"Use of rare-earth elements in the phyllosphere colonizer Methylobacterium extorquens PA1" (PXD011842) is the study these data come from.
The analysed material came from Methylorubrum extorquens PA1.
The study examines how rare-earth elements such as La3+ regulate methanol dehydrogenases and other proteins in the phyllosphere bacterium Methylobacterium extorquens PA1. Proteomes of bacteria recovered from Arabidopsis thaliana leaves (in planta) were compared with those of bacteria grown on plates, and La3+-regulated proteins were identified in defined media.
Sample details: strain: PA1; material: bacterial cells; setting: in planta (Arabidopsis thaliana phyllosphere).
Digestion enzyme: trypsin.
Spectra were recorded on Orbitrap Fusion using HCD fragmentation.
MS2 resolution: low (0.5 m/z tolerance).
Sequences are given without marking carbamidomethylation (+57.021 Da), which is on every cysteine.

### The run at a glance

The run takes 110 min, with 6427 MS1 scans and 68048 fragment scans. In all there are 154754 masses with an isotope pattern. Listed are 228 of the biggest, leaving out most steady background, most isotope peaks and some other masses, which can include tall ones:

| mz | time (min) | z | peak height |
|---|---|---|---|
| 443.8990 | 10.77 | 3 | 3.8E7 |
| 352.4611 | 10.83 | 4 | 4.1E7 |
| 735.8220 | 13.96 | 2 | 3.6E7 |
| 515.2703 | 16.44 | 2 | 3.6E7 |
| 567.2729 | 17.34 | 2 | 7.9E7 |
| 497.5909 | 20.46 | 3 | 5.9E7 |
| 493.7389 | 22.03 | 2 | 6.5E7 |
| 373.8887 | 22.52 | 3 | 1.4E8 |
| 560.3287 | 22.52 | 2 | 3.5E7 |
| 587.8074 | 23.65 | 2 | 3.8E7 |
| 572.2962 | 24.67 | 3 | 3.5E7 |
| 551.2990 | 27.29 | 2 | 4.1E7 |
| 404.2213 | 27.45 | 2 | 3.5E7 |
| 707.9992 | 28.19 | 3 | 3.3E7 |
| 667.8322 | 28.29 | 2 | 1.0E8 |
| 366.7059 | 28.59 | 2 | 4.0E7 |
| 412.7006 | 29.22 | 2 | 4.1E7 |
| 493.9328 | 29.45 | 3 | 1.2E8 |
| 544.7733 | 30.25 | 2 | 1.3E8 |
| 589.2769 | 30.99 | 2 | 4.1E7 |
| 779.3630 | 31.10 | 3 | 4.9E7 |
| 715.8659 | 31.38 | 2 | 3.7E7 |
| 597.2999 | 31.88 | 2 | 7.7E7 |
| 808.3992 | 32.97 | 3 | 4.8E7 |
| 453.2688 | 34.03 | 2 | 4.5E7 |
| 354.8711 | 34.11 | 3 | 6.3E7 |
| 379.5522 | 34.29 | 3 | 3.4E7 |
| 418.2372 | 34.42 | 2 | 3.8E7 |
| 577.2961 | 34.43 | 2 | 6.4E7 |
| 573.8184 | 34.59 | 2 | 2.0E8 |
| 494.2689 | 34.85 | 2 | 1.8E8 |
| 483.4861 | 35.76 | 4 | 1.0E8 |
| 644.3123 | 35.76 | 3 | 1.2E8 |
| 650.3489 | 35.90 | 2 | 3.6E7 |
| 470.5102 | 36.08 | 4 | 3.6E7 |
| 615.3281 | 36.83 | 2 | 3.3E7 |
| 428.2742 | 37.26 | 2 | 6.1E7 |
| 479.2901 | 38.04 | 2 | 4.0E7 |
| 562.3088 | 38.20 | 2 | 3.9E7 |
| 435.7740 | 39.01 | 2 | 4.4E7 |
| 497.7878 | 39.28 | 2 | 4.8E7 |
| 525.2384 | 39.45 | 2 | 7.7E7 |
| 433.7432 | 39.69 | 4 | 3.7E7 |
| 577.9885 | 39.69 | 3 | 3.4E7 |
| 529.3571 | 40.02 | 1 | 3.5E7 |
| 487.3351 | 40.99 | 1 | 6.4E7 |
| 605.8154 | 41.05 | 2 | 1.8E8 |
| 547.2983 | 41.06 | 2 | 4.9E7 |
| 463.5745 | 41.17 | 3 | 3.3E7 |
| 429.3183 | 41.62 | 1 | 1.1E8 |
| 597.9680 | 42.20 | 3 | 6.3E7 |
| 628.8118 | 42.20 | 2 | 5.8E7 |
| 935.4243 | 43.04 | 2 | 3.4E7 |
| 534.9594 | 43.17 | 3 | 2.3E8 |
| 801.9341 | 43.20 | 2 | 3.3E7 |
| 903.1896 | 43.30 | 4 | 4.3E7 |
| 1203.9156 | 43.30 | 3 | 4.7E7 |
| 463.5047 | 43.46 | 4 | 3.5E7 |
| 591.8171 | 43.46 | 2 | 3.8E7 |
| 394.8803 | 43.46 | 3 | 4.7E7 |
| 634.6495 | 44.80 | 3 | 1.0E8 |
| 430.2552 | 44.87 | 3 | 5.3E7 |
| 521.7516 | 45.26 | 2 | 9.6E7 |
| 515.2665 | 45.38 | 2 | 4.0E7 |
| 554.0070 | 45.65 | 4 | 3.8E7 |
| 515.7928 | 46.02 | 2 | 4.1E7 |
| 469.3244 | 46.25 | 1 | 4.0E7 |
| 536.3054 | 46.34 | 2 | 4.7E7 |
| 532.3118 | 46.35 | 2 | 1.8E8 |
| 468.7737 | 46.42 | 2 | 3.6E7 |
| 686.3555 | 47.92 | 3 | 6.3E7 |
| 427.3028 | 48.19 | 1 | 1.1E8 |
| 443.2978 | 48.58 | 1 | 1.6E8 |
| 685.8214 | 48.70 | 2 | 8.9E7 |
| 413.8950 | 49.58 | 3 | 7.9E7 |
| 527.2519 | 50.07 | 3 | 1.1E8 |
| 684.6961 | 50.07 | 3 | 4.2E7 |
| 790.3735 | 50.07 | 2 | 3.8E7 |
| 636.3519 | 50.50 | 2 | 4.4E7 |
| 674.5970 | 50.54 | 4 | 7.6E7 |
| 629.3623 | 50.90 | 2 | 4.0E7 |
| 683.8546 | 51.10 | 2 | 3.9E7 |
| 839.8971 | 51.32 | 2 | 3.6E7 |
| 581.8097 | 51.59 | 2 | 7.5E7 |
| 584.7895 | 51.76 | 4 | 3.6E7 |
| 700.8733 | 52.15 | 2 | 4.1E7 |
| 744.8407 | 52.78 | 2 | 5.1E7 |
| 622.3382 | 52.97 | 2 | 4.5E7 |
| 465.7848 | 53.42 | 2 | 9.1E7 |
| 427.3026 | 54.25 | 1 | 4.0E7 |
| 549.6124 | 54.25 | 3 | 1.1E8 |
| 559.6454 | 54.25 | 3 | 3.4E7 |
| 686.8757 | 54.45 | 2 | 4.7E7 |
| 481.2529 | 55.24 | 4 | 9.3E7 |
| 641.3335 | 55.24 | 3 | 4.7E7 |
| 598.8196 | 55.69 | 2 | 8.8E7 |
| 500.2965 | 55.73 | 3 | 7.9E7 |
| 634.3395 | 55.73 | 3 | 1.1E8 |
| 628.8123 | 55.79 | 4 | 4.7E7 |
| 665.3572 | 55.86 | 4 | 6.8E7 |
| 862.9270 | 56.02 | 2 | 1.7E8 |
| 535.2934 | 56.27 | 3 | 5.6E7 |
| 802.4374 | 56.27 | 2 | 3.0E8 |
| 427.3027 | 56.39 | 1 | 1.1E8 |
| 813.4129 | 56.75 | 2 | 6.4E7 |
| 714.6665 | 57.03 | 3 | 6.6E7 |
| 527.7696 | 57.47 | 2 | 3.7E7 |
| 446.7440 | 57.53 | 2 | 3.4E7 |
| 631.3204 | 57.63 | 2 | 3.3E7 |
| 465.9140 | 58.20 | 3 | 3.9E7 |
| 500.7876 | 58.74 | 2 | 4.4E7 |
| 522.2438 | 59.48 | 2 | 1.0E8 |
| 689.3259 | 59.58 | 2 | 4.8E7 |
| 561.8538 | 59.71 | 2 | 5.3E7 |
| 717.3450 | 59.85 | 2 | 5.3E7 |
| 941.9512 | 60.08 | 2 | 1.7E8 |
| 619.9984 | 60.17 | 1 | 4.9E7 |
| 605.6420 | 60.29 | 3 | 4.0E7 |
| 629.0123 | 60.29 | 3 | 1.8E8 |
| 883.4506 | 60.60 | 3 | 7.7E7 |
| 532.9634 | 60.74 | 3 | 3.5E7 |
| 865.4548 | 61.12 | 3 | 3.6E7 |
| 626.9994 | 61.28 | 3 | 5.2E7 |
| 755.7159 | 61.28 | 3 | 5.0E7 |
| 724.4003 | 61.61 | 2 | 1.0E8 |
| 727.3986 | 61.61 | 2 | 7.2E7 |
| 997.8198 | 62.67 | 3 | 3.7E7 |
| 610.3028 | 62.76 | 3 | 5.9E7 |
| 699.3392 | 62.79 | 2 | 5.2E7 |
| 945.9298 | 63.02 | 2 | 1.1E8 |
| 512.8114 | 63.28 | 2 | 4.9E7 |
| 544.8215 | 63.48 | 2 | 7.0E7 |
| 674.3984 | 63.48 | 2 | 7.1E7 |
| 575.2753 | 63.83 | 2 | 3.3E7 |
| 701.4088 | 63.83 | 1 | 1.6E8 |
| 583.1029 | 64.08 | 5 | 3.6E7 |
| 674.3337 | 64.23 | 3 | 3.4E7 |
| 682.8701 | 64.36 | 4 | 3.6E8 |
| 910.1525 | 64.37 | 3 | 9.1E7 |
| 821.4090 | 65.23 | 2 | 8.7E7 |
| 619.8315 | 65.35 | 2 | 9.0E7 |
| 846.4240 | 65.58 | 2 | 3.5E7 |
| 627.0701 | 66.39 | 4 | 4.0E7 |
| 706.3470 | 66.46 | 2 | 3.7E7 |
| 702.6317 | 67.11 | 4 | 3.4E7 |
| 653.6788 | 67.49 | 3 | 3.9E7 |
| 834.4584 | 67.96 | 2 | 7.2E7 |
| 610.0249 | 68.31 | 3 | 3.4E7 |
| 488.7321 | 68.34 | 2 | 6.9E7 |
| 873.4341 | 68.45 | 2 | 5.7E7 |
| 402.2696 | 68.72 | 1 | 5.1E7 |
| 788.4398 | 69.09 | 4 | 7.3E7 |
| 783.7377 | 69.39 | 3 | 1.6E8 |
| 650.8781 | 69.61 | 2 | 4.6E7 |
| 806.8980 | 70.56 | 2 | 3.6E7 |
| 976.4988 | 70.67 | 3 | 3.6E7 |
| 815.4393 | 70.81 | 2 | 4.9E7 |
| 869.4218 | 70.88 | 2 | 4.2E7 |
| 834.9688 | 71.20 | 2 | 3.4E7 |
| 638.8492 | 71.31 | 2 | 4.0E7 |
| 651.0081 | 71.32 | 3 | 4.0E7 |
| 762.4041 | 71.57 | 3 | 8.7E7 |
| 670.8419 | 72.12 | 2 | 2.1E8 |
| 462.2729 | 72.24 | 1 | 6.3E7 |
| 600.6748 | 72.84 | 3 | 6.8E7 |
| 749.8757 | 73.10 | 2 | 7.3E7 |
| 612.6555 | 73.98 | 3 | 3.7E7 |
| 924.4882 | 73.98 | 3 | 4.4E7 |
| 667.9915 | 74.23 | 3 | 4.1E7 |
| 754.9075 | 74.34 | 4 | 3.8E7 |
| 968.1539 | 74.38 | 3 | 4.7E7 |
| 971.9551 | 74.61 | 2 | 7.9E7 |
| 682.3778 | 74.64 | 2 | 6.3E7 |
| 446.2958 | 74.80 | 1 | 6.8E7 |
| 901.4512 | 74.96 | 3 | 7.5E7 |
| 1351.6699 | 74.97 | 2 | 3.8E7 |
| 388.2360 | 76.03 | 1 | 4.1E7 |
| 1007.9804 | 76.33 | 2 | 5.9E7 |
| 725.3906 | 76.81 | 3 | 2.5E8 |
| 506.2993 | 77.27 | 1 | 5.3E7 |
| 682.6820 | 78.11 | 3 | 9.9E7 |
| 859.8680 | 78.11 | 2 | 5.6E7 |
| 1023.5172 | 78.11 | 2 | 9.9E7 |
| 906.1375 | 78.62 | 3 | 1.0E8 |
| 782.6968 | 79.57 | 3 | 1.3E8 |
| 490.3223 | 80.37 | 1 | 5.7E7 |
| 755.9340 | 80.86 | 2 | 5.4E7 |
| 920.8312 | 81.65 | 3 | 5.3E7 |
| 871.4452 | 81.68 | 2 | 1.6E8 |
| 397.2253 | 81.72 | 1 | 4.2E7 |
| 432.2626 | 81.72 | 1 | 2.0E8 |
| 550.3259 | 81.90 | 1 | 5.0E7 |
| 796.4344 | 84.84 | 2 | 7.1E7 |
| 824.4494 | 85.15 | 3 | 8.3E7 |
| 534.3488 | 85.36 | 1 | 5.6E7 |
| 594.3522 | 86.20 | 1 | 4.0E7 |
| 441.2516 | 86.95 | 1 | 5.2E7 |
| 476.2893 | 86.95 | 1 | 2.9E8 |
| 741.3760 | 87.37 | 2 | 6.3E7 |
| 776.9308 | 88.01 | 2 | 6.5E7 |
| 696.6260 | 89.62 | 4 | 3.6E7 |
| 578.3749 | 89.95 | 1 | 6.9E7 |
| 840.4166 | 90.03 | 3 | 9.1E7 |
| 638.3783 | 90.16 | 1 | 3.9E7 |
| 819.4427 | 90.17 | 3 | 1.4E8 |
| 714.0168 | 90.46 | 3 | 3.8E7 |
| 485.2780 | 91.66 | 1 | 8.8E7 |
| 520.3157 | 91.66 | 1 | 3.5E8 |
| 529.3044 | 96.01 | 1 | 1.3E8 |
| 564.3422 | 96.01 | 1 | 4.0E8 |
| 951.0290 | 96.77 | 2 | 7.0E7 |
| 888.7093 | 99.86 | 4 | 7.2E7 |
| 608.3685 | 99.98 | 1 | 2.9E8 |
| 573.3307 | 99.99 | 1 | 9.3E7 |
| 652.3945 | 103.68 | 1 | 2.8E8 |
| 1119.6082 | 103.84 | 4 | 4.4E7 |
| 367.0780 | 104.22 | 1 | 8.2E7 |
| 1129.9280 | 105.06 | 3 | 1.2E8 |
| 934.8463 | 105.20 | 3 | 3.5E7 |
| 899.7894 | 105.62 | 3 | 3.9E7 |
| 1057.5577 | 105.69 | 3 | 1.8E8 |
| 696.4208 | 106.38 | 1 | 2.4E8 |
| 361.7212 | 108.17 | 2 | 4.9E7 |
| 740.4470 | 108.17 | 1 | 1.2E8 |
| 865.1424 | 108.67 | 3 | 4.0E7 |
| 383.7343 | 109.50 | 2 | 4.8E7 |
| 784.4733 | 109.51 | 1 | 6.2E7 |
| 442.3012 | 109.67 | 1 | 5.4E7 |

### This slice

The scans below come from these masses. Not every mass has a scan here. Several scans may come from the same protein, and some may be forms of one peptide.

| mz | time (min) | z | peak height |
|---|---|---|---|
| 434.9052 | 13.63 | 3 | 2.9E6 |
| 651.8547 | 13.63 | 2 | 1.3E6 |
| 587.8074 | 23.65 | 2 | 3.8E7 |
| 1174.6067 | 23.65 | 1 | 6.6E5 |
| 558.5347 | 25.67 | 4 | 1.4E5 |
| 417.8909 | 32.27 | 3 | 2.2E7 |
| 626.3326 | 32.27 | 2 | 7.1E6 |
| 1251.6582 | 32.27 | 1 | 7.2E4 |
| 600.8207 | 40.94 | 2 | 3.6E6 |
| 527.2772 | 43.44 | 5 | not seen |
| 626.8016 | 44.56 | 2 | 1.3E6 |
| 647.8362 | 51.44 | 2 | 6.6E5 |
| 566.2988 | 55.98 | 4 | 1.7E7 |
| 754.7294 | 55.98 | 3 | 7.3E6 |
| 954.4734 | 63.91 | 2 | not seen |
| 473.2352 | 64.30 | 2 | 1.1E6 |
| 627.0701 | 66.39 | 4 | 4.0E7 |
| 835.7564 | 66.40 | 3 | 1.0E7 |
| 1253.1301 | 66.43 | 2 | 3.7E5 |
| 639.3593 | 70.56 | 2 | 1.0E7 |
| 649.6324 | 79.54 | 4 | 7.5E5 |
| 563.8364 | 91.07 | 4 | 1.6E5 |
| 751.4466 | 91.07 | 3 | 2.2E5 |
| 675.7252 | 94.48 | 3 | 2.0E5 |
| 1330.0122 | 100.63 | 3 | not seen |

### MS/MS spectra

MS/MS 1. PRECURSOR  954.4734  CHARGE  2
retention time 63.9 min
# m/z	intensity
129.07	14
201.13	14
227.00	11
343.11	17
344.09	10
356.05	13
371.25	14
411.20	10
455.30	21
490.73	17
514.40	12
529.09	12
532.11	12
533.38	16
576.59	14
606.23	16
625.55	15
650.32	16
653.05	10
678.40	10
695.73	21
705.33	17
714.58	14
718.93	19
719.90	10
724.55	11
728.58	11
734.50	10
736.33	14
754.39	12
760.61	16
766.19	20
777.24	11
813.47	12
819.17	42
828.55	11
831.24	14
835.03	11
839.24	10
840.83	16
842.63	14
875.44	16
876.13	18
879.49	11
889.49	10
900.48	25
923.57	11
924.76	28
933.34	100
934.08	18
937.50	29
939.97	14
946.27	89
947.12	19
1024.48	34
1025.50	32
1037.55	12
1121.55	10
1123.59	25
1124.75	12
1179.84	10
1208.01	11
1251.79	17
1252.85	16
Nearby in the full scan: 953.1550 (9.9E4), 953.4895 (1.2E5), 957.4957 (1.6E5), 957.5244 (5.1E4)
Putative peptide: (+43.01)-DLAEGQKVTYEVEIDR, probable
From: Cold-shock DNA-binding domain protein (TK0001_4950, A0A2N9AW19, Methylorubrum extorquens)
Fragment ions:
343.11	b3
529.09	b5
532.11	y4
718.93	y12²⁺
760.61	y6
819.17	y14²⁺
875.44	y15²⁺
923.57	y7
1024.48	y8
1123.59	y9
1124.75	y9 13C
1251.79	y10
1252.85	y10 13C

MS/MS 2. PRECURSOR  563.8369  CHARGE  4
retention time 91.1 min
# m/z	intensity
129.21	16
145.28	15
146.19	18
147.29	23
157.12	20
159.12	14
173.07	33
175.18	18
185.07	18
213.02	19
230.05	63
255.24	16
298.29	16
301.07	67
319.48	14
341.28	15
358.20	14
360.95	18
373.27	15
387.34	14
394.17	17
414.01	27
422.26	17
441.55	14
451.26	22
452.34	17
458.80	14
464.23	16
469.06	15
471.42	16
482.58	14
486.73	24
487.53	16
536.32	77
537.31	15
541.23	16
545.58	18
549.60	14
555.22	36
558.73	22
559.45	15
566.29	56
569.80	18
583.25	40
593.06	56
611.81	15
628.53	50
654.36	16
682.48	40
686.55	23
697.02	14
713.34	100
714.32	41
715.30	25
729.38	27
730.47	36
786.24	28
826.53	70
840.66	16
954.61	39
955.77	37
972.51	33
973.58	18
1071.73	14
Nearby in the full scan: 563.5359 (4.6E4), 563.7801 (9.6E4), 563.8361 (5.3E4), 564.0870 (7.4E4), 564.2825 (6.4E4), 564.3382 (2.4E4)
Putative peptide: VKLEIVLSDALVEGAVEAIRK, confident
From: Nitrogen regulatory protein P-II (Mchl_2651, B7KNQ2, Methylorubrum extorquens)
Fragment ions:
147.29	y1
341.28	b3
358.20	y6²⁺ or y10³⁺
422.26	y8²⁺
486.73	y14³⁺ or y9²⁺
536.32	y10²⁺
559.45	parent-H2O⁴⁺
566.29	b5-NH3
583.25	b5
593.06	y11²⁺
628.53	y12²⁺
654.36	a6
682.48	b6
729.38	y14²⁺
786.24	y7 or y15²⁺
972.51	y9
973.58	y9 13C
1071.73	y10

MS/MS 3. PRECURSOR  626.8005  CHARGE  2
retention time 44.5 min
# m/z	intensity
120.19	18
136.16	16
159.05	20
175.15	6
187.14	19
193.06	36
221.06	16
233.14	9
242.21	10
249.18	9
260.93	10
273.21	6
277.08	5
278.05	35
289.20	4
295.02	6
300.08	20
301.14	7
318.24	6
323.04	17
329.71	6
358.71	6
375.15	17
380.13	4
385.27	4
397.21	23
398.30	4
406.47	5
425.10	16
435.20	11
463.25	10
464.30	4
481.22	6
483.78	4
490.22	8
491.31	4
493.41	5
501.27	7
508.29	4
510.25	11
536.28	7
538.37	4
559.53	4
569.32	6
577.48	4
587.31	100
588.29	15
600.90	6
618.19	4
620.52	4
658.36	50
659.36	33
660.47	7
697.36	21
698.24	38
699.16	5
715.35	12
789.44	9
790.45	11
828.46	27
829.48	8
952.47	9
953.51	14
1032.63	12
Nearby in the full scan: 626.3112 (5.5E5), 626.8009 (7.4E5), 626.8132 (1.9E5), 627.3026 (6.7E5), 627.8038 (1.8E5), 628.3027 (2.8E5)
Putative peptide: GYGFIQPDNGGK, confident
From: Cold-shock DNA-binding domain protein (TK0001_4950, A0A2N9AW19, Methylorubrum extorquens)
Fragment ions:
120.19	F immonium
136.16	Y immonium
187.14	y2-NH3
193.06	a2
221.06	b2
278.05	b3
375.15	y4
397.21	a4
425.10	b4
490.22	y5
510.25	a5
538.37	b5
569.32	y6-H2O
587.31	y6
588.29	y6 13C
697.36	y7-H2O
715.35	y7
828.46	y8
829.48	y8 13C
1032.63	y10

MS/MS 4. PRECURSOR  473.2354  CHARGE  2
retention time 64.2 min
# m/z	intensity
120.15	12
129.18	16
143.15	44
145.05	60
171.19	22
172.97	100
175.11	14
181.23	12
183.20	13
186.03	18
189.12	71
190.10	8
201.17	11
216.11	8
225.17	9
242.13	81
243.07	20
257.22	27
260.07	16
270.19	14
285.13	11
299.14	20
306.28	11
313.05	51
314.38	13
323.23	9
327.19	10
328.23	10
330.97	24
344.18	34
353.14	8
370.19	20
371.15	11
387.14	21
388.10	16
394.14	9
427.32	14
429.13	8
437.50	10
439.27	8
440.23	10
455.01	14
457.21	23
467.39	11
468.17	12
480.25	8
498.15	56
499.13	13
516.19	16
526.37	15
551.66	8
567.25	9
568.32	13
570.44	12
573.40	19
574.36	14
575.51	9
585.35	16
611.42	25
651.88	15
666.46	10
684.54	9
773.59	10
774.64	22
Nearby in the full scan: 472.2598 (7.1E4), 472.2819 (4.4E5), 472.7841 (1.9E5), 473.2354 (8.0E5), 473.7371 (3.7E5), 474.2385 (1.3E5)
Putative peptide: (+43.01)-ESAGQLQVA, probable
From: Cold-shock DNA-binding domain protein (TK0001_4950, A0A2N9AW19, Methylorubrum extorquens)
Fragment ions:
145.05	a1
172.97	b1
189.12	y2
242.13	b2-H2O
260.07	b2
299.14	y3-H2O
313.05	b3-H2O
330.97	b3
498.15	b5-H2O
516.19	b5

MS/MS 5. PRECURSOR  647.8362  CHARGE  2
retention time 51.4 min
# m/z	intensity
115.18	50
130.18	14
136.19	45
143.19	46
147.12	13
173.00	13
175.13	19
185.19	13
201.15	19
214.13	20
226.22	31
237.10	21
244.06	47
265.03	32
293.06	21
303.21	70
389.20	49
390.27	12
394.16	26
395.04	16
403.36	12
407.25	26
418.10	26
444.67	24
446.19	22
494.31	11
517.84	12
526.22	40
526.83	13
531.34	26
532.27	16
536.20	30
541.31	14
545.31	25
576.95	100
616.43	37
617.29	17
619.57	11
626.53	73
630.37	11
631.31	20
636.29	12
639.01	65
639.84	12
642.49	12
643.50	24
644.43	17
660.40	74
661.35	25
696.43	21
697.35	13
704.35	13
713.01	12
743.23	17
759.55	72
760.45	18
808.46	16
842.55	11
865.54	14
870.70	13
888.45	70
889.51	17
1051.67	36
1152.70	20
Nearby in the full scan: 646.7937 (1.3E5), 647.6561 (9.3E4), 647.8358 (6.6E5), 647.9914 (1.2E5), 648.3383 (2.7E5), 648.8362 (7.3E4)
Putative peptide: (+43.01)-VTYEVEIDRK, probable
From: Cold-shock DNA-binding domain protein (TK0001_4950, A0A2N9AW19, Methylorubrum extorquens)
Fragment ions:
115.18	a1
136.19	Y immonium
143.19	b1
147.12	y1
226.22	b2-H2O
244.06	b2
303.21	y2
389.20	b3-H2O
390.27	b3-H2O 13C
407.25	b3
444.67	y7²⁺
526.22	y8²⁺
531.34	y4
536.20	b4
576.95	y9²⁺
639.01	parent-H2O²⁺
660.40	y5
661.35	y5 13C
759.55	y6
760.45	y6 13C
888.45	y7
889.51	y7 13C
1051.67	y8
1152.70	y9

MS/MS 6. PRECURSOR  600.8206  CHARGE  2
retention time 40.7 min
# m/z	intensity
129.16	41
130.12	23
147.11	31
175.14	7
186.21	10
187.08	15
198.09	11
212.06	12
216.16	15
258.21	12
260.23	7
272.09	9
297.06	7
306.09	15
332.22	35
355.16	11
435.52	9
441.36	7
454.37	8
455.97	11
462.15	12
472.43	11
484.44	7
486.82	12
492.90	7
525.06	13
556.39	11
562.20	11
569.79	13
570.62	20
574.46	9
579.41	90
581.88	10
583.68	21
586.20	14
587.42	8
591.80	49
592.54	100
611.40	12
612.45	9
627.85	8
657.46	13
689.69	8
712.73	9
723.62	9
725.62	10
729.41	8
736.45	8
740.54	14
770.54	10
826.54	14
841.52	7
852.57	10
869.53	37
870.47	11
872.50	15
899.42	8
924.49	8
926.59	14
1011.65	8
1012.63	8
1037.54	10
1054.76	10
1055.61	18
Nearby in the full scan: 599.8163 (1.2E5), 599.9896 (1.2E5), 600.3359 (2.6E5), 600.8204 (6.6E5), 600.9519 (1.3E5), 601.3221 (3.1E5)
Putative peptide: (+43.01)-AGLRDLAEGQK, likely
From: Cold-shock DNA-binding domain protein (TK0001_4950, A0A2N9AW19, Methylorubrum extorquens), if the peptide is right
Fragment ions:
129.16	y1-H2O
147.11	y1
332.22	y3
441.36	b4
556.39	b5
591.80	parent-H2O²⁺
740.54	b7
841.52	a8
852.57	b8-NH3
869.53	b8
870.47	b8 13C
926.59	b9
1011.65	y9-H2O
1012.63	y9-NH3
1037.54	b10-NH3
1054.76	b10

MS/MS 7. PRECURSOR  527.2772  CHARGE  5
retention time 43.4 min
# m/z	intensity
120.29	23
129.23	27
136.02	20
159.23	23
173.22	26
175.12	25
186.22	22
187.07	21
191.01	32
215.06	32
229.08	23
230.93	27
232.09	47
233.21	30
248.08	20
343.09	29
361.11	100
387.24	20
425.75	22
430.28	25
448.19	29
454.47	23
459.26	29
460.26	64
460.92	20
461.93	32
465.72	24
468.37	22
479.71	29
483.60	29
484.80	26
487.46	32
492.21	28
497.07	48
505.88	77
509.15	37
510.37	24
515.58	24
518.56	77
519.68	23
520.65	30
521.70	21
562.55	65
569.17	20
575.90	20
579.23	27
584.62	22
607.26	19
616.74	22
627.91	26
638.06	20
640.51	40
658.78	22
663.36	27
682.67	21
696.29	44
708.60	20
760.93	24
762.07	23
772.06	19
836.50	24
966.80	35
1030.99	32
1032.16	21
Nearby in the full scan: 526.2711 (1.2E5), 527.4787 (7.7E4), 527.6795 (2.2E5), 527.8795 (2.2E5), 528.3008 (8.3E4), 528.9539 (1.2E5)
Putative peptide: STHKPDACLILQRPQGEAGLVEGR, confident
From: AMP-dependent synthetase and ligase (Mchl_2234, B7KXK7, Methylorubrum extorquens)
Fragment ions:
175.12	y1
232.09	y2
343.09	y3-H2O
361.11	y3
460.26	y4
505.88	b9²⁺
562.55	b10²⁺
682.67	b12²⁺
760.93	b13²⁺
966.80	b17²⁺
1030.99	b19²⁺

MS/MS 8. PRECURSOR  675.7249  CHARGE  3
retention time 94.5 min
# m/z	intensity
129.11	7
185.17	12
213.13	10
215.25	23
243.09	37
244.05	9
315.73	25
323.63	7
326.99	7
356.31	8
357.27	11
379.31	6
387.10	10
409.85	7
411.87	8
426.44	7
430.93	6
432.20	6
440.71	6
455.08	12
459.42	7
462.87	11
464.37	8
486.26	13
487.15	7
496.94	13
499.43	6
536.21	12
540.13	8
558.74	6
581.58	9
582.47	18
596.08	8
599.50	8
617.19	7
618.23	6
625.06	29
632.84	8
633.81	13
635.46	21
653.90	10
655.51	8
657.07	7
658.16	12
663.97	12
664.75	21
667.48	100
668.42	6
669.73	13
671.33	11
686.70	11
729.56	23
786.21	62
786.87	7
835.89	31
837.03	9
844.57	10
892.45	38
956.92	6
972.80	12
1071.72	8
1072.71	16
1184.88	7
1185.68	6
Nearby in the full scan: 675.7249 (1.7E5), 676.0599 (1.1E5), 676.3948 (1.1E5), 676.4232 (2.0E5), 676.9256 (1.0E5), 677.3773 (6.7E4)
Against scan 2, the neutral mass is about 227.17 Da lighter. Recurring here: scan 2's y10²⁺ and y14²⁺. Moved by the same mass: that scan's b5 to 356.31 (b3 here), b6 to 455.08 (b4 here).
Putative peptide: LEIVLSDALVEGAVEAIRK, confident
From: Nitrogen regulatory protein P-II (Mchl_2651, B7KNQ2, Methylorubrum extorquens)
Fragment ions:
129.11	y1-H2O
243.09	b2
356.31	b3
455.08	b4
536.21	y10²⁺
669.73	parent-H2O³⁺
729.56	y14²⁺
786.21	y7 or y15²⁺
835.89	y16²⁺
892.45	y17²⁺

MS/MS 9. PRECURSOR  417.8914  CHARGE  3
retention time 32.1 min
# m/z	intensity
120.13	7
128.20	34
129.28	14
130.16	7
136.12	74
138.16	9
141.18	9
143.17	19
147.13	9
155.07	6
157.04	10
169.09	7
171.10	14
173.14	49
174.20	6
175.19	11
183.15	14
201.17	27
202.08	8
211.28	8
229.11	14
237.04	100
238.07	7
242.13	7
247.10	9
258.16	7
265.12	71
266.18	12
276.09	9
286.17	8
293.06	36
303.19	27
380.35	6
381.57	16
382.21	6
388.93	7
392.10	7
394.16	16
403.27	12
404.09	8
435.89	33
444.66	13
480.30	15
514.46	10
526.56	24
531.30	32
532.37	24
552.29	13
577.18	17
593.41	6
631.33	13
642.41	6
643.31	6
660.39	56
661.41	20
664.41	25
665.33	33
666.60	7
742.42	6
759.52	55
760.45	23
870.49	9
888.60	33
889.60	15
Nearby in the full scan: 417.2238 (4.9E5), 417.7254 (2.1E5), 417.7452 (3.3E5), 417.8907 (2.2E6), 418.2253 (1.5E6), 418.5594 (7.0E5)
Against scan 5, the neutral mass is about 43.01 Da lighter. The peaks in common include scan 5's y2, y4, y5, y6, y7, y7²⁺, y8²⁺ and y9²⁺. Moved by the same mass: that scan's b2 to 201.17.
Putative peptide: VTYEVEIDRK, confident
From: Cold-shock DNA-binding domain protein (TK0001_4950, A0A2N9AW19, Methylorubrum extorquens)
Fragment ions:
136.12	Y immonium
147.13	y1
173.14	a2
183.15	b2-H2O
201.17	b2
286.17	y2-NH3
303.19	y2
380.35	y6²⁺
444.66	y7²⁺
526.56	y8²⁺
531.30	y4
577.18	y9²⁺
642.41	y5-H2O
660.39	y5
661.41	y5 13C
742.42	y6-NH3
759.52	y6
760.45	y6 13C
888.60	y7
889.60	y7 13C

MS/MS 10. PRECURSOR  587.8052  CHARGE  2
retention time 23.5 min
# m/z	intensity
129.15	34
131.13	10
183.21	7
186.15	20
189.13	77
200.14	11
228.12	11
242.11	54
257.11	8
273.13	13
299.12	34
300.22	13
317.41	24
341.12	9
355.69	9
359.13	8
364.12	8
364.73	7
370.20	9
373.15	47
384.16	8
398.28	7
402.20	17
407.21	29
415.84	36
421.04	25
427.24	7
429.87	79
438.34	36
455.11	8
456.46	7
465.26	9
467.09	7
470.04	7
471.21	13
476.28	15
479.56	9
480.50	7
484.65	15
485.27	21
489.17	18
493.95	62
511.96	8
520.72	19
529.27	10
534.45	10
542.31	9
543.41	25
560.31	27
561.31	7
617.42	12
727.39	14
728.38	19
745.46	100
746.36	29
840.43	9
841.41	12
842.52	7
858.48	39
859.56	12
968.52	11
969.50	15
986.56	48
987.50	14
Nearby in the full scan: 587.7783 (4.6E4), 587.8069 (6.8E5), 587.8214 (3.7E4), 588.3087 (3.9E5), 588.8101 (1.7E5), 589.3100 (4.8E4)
Against scan 4, this peptide measures about 229.14 Da heavier. Shared peaks include that scan's y2. Shifted by that mass: scan 4's b1 to 402.20 (b4 here), b2 to 489.17 (b5 here), b3 to 560.31 (b6 here), b5 to 745.46 (b8 here).
Putative peptide: SGKESAGQLQVA, confident
From: Cold-shock DNA-binding domain protein (TK0001_4950, A0A2N9AW19, Methylorubrum extorquens)
Fragment ions:
189.13	y2
273.13	b3
299.12	y3-H2O
373.15	b8²⁺
384.16	b4-H2O
402.20	b4
429.87	b9²⁺
471.21	b5-H2O
489.17	b5
493.95	b10²⁺
542.31	b6-H2O
560.31	b6
561.31	b6 13C
617.42	b7
727.39	b8-H2O
728.38	b8-NH3
745.46	b8
746.36	b8 13C
840.43	b9-H2O
841.41	b9-NH3
842.52	b9-NH3 13C
858.48	b9
859.56	b9 13C
968.52	b10-H2O
969.50	b10-NH3
986.56	b10
987.50	b10 13C

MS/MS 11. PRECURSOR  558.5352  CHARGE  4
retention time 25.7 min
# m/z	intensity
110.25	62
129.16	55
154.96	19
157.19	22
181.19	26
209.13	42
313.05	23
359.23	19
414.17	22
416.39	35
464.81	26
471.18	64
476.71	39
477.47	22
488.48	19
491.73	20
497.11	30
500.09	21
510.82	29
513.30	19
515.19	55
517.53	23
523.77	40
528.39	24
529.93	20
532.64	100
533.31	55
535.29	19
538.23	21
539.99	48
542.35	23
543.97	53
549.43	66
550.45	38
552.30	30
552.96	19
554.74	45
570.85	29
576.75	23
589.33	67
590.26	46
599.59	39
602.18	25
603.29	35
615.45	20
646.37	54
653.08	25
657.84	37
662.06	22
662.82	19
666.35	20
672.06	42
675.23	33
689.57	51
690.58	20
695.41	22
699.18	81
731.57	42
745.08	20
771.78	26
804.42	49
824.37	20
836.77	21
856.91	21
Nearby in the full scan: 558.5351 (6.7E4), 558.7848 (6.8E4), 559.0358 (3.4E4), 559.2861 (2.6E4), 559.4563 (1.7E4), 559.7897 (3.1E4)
Putative peptide: HAEGGRADQAAIIHDSPVTGTK, confident
From: AMP-dependent synthetase and ligase (Mchl_2234, B7KXK7, Methylorubrum extorquens)
Fragment ions:
110.25	H immonium
129.16	y1-H2O
181.19	a2
209.13	b2
476.71	b14³⁺
515.19	b15³⁺
532.64	b11²⁺
589.33	b12²⁺
602.18	y6
675.23	y20³⁺
689.57	y7
690.58	y7 13C
771.78	b15²⁺
804.42	y8

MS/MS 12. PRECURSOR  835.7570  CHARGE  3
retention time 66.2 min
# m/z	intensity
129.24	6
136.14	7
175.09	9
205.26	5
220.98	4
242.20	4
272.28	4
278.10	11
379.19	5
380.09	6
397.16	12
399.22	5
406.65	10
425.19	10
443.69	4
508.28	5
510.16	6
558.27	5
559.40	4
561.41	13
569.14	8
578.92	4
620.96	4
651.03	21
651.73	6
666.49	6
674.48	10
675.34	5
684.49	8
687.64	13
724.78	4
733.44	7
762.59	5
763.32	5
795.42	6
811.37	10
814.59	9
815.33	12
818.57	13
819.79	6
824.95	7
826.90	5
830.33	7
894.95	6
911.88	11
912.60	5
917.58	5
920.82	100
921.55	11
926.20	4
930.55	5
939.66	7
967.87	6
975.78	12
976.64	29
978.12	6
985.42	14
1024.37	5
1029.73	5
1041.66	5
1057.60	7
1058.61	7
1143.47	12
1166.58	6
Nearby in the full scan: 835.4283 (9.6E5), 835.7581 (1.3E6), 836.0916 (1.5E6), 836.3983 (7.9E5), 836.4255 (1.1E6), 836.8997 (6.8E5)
Against scan 3, this peptide measures about 1252.66 Da heavier. Shared peaks include that scan's b2, b3 and b4.
Putative peptide: GYGFIQPDNGGKDVFVHISAVER, confident
From: Cold-shock DNA-binding domain protein (TK0001_4950, A0A2N9AW19, Methylorubrum extorquens)
Fragment ions:
136.14	Y immonium
175.09	y1
220.98	b2
278.10	b3
397.16	a4
425.19	b4
561.41	y5
578.92	y10²⁺
674.48	y6
724.78	b14²⁺
763.32	b7
811.37	y7
814.59	y15²⁺
920.82	y17²⁺
1057.60	y9
1143.47	y21²⁺

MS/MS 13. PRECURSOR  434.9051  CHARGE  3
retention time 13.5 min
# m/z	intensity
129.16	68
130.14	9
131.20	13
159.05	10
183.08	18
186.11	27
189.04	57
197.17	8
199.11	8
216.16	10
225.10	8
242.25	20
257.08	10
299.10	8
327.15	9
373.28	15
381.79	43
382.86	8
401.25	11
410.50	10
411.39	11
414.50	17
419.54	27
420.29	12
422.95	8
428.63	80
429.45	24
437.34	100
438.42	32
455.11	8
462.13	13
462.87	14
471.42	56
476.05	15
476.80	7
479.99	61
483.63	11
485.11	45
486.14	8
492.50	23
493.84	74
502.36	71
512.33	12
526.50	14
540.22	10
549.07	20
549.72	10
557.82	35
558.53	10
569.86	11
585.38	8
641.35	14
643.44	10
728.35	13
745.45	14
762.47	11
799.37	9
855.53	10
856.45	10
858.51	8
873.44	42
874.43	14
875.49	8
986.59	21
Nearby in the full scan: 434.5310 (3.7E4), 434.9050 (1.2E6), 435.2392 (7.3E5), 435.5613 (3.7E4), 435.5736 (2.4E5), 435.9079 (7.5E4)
Relative to scan 10, this peptide measures about 128.10 Da heavier. The peaks in common include that scan's y2. Shifted by that mass, divided by the ion's charge: scan 10's b3 to 401.25 (b4 here), b7 to 745.45 (b8 here), b8 to 873.44 (b9 here), b8²⁺ to 437.34 (b9²⁺ here), b9 to 986.59 (b10 here).
Putative peptide: KSGKESAGQLQVA, confident
From: Cold-shock DNA-binding domain protein (TK0001_4950, A0A2N9AW19, Methylorubrum extorquens)
Fragment ions:
189.04	y2
199.11	b2-NH3
216.16	b2
373.28	b8²⁺ or a4
401.25	b4
437.34	b9²⁺
493.84	b10²⁺
512.33	b5-H2O
540.22	y5-H2O
557.82	b11²⁺
745.45	b8
873.44	b9
874.43	b9 13C
986.59	b10

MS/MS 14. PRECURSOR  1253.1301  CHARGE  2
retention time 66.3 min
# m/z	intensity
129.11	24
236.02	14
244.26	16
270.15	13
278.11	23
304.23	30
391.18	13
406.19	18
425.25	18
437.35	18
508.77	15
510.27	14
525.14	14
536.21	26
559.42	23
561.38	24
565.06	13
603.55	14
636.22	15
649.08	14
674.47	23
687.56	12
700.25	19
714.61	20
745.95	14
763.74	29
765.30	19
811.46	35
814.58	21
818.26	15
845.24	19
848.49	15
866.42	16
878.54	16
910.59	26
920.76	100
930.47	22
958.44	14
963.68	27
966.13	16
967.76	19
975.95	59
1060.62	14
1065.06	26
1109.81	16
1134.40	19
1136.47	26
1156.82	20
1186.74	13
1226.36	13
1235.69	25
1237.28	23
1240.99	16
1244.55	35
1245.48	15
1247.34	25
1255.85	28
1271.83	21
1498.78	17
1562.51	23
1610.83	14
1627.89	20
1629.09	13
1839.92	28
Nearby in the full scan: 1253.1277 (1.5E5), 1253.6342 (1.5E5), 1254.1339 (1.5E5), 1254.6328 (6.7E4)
Same neutral mass as scan 12, at another charge and at about the same time. Recurring here: scan 12's b3, b4, y5, y6, y7, y15²⁺ and y17²⁺.
Putative peptide: GYGFIQPDNGGKDVFVHISAVER, confident
From: Cold-shock DNA-binding domain protein (TK0001_4950, A0A2N9AW19, Methylorubrum extorquens)
Fragment ions:
278.11	b3
304.23	y2
425.25	b4
510.27	a5
561.38	y5
674.47	y6
811.46	y7
814.58	y15²⁺
878.54	b8
910.59	y8
920.76	y17²⁺
975.95	y18-H2O²⁺
1156.82	y10
1244.55	parent-H2O²⁺
1271.83	y11
1610.83	y15-NH3
1627.89	y15
1629.09	y15 13C
1839.92	y17

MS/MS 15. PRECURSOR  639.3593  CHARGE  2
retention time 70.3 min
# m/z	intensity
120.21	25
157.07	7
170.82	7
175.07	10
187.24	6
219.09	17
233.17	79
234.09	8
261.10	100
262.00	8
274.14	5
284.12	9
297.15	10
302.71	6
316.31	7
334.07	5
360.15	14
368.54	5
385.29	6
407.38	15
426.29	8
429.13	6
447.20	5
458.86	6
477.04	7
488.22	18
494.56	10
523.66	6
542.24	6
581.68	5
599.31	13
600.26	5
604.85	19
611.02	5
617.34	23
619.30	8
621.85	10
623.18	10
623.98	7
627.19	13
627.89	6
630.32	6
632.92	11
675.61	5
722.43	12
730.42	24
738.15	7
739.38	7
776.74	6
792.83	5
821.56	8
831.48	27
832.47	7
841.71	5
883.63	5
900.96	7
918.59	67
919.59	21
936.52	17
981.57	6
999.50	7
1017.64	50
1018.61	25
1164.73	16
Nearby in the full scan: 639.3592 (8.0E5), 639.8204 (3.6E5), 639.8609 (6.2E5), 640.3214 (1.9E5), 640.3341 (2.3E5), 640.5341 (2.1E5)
Putative peptide: IFVSTIEEAIR, confident
From: Nitrogen regulatory protein P-II (Mchl_2651, B7KNQ2, Methylorubrum extorquens)
Fragment ions:
120.21	F immonium
157.07	y1-H2O
175.07	y1
233.17	a2
261.10	b2
360.15	b3
407.38	y7-H2O²⁺
429.13	b4-H2O
447.20	b4
488.22	y4
599.31	y5-H2O
617.34	y5
630.32	parent-H2O²⁺
730.42	y6
831.48	y7
832.47	y7 13C
918.59	y8
999.50	y9-H2O
1017.64	y9
1018.61	y9 13C
1164.73	y10

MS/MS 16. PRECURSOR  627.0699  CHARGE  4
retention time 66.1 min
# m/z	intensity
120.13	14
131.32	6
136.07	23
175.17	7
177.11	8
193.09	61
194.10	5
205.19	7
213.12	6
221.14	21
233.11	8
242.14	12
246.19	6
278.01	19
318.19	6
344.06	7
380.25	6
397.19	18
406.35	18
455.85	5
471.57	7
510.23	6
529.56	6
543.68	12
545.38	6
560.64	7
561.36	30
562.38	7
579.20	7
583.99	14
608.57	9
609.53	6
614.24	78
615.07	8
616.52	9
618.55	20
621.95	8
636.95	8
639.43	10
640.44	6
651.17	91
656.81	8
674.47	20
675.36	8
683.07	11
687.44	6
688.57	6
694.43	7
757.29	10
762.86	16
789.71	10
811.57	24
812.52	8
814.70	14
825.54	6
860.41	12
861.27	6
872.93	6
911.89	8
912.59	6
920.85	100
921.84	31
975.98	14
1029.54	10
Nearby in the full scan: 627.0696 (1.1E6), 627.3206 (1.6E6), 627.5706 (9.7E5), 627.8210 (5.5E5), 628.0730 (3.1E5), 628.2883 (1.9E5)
The same neutral mass as scan 12, at another charge and at about the same time. Recurring here: that scan's b2, y1, y5, y6, y7, y15²⁺ and y17²⁺.
Putative peptide: GYGFIQPDNGGKDVFVHISAVER, confident
From: Cold-shock DNA-binding domain protein (TK0001_4950, A0A2N9AW19, Methylorubrum extorquens)
Fragment ions:
120.13	F immonium
136.07	Y immonium
175.17	y1
193.09	a2
221.14	b2
406.35	y7²⁺
455.85	y8²⁺
543.68	y15³⁺
561.36	y5
562.38	y5 13C
614.24	y17³⁺
674.47	y6
757.29	y14²⁺
811.57	y7
812.52	y7 13C
814.70	y15²⁺
860.41	b8-H2O
861.27	b8-H2O 13C
920.85	y17²⁺

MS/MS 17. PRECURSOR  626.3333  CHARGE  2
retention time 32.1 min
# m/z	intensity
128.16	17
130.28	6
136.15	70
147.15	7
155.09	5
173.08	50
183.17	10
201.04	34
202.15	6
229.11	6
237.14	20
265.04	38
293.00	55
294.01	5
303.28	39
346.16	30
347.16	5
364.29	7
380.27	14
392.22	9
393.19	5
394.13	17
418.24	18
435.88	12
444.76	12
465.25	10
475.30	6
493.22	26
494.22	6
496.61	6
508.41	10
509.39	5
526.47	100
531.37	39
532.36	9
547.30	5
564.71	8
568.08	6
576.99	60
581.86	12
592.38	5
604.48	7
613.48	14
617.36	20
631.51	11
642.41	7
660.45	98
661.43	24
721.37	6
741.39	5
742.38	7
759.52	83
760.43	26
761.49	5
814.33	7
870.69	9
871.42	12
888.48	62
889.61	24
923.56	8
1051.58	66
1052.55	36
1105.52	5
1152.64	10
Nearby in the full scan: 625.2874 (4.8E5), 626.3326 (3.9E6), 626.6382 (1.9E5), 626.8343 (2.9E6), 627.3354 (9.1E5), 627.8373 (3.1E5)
Same neutral mass as scan 9, in a different charge state and at about the same time. Recurring here: scan 9's y4, y5, y6, y6²⁺, y7, y7²⁺, y8²⁺ and y9²⁺.
Putative peptide: VTYEVEIDRK, confident
From: Cold-shock DNA-binding domain protein (TK0001_4950, A0A2N9AW19, Methylorubrum extorquens)
Fragment ions:
136.15	Y immonium
147.15	y1
173.08	a2
183.17	b2-H2O
201.04	b2
303.28	y2
346.16	b3-H2O
364.29	b3
380.27	y6²⁺
418.24	y3
435.88	y7-H2O²⁺
444.76	y7²⁺
465.25	a4
475.30	b4-H2O
493.22	b4
494.22	b4 13C
526.47	y8²⁺
531.37	y4
532.36	y4 13C
576.99	y9²⁺
592.38	b5
617.36	parent-H2O²⁺
642.41	y5-H2O
660.45	y5
661.43	y5 13C
721.37	b6
741.39	y6-H2O
742.38	y6-NH3
759.52	y6
760.43	y6 13C
871.42	y7-NH3
888.48	y7
889.61	y7 13C
1051.58	y8
1052.55	y8 13C
1105.52	b9
1152.64	y9

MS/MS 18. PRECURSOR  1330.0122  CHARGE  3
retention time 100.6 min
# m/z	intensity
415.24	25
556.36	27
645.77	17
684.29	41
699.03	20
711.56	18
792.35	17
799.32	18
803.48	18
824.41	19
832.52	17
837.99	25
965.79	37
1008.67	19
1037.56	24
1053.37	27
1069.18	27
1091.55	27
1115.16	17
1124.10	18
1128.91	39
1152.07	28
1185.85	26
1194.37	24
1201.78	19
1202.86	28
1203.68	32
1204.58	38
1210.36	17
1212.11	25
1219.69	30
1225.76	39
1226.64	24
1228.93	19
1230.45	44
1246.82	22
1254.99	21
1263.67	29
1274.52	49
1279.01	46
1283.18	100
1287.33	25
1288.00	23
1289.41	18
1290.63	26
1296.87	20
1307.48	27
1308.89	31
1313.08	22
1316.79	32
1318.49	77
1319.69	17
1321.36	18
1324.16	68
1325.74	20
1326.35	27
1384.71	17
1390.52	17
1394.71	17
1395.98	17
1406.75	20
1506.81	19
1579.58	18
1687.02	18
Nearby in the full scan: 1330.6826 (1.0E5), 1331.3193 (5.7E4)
Putative peptide: unidentified

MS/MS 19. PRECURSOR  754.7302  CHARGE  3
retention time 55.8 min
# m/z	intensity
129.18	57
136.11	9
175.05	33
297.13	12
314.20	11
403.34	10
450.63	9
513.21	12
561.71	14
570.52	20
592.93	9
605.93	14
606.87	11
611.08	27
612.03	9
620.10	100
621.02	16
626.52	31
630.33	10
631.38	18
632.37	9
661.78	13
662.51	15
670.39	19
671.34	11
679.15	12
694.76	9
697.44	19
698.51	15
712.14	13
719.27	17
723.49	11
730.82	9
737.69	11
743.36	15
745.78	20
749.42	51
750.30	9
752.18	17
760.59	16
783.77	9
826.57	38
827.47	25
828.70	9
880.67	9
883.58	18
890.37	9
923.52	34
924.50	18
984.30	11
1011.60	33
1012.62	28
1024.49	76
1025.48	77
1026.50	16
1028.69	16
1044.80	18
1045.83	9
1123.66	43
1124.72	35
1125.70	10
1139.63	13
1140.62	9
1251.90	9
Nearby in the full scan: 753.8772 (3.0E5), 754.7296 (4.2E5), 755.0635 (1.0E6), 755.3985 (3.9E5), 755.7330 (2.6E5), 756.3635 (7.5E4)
Relative to scan 1, this peptide measures about 354.24 Da heavier. Shared peaks include scan 1's y6, y7, y8, y9 and y12²⁺. Shifted by that mass: that scan's b3 to 697.44 (b7 here), b5 to 883.58 (b9 here).
Putative peptide: AGLRDLAEGQKVTYEVEIDR, confident
From: Cold-shock DNA-binding domain protein (TK0001_4950, A0A2N9AW19, Methylorubrum extorquens)
Fragment ions:
129.18	b2
136.11	Y immonium
175.05	y1
403.34	y3
513.21	b5 or y8²⁺
570.52	b11²⁺
611.08	b12-H2O²⁺
620.10	b12²⁺
626.52	y10²⁺ or b6
631.38	y5
632.37	y5 13C
670.39	b13²⁺
697.44	b7
719.27	y12²⁺
752.18	b14²⁺
760.59	y6
783.77	y13²⁺
826.57	b8
827.47	b8 13C
883.58	b9
923.52	y7
924.50	y7 13C
1011.60	b10
1024.49	y8
1044.80	b19²⁺
1123.66	y9
1124.72	y9 13C
1139.63	b11
1140.62	b11 13C

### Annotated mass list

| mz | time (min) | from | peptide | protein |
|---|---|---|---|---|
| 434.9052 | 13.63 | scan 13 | KSGKESAGQLQVA | Cold-shock DNA-binding domain protein (A0A2N9AW19) |
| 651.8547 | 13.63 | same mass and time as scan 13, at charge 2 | KSGKESAGQLQVA | Cold-shock DNA-binding domain protein (A0A2N9AW19) |
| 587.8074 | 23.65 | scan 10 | SGKESAGQLQVA | Cold-shock DNA-binding domain protein (A0A2N9AW19) |
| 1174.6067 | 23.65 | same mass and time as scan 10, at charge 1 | SGKESAGQLQVA | Cold-shock DNA-binding domain protein (A0A2N9AW19) |
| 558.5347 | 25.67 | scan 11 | HAEGGRADQAAIIHDSPVTGTK | AMP-dependent synthetase and ligase (B7KXK7) |
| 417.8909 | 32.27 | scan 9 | VTYEVEIDRK | Cold-shock DNA-binding domain protein (A0A2N9AW19) |
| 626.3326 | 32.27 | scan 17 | VTYEVEIDRK | Cold-shock DNA-binding domain protein (A0A2N9AW19) |
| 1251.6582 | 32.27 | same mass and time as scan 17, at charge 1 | VTYEVEIDRK | Cold-shock DNA-binding domain protein (A0A2N9AW19) |
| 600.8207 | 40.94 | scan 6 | (+43.01)-AGLRDLAEGQK (uncertain) | Cold-shock DNA-binding domain protein (A0A2N9AW19), if the peptide is right |
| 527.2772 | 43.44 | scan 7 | STHKPDACLILQRPQGEAGLVEGR | AMP-dependent synthetase and ligase (B7KXK7) |
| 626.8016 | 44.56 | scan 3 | GYGFIQPDNGGK | Cold-shock DNA-binding domain protein (A0A2N9AW19) |
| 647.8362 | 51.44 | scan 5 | (+43.01)-VTYEVEIDRK | Cold-shock DNA-binding domain protein (A0A2N9AW19) |
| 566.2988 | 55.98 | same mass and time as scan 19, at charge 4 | AGLRDLAEGQKVTYEVEIDR | Cold-shock DNA-binding domain protein (A0A2N9AW19) |
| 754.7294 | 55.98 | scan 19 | AGLRDLAEGQKVTYEVEIDR | Cold-shock DNA-binding domain protein (A0A2N9AW19) |
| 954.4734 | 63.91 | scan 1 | (+43.01)-DLAEGQKVTYEVEIDR | Cold-shock DNA-binding domain protein (A0A2N9AW19) |
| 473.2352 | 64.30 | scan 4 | (+43.01)-ESAGQLQVA | Cold-shock DNA-binding domain protein (A0A2N9AW19) |
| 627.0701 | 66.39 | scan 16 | GYGFIQPDNGGKDVFVHISAVER | Cold-shock DNA-binding domain protein (A0A2N9AW19) |
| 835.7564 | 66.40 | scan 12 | GYGFIQPDNGGKDVFVHISAVER | Cold-shock DNA-binding domain protein (A0A2N9AW19) |
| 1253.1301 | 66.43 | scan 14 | GYGFIQPDNGGKDVFVHISAVER | Cold-shock DNA-binding domain protein (A0A2N9AW19) |
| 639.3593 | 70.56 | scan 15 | IFVSTIEEAIR | Nitrogen regulatory protein P-II (B7KNQ2) |
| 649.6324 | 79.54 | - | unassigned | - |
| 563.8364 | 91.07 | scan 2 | VKLEIVLSDALVEGAVEAIRK | Nitrogen regulatory protein P-II (B7KNQ2) |
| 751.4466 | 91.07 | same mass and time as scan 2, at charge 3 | VKLEIVLSDALVEGAVEAIRK | Nitrogen regulatory protein P-II (B7KNQ2) |
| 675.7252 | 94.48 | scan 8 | LEIVLSDALVEGAVEAIRK | Nitrogen regulatory protein P-II (B7KNQ2) |
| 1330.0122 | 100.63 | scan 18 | unassigned | - |

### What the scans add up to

- Scans 1, 3, 4, 5, 9, 10, 12, 13, 14, 16, 17 and 19: 8 peptides of Cold-shock DNA-binding domain protein (TK0001_4950, A0A2N9AW19, Methylorubrum extorquens). These scans cover residues 141-196 of its 196 residues. Scan 6 may belong here too.
- Scans 2, 8 and 15: 3 peptides of Nitrogen regulatory protein P-II (Mchl_2651, B7KNQ2, Methylorubrum extorquens). These scans cover residues 59-79 and 91-101 of its 112 residues.
- Scans 7 and 11: 2 peptides of AMP-dependent synthetase and ligase (Mchl_2234, B7KXK7, Methylorubrum extorquens). These scans cover residues 71-92 and 196-219 of its 643 residues.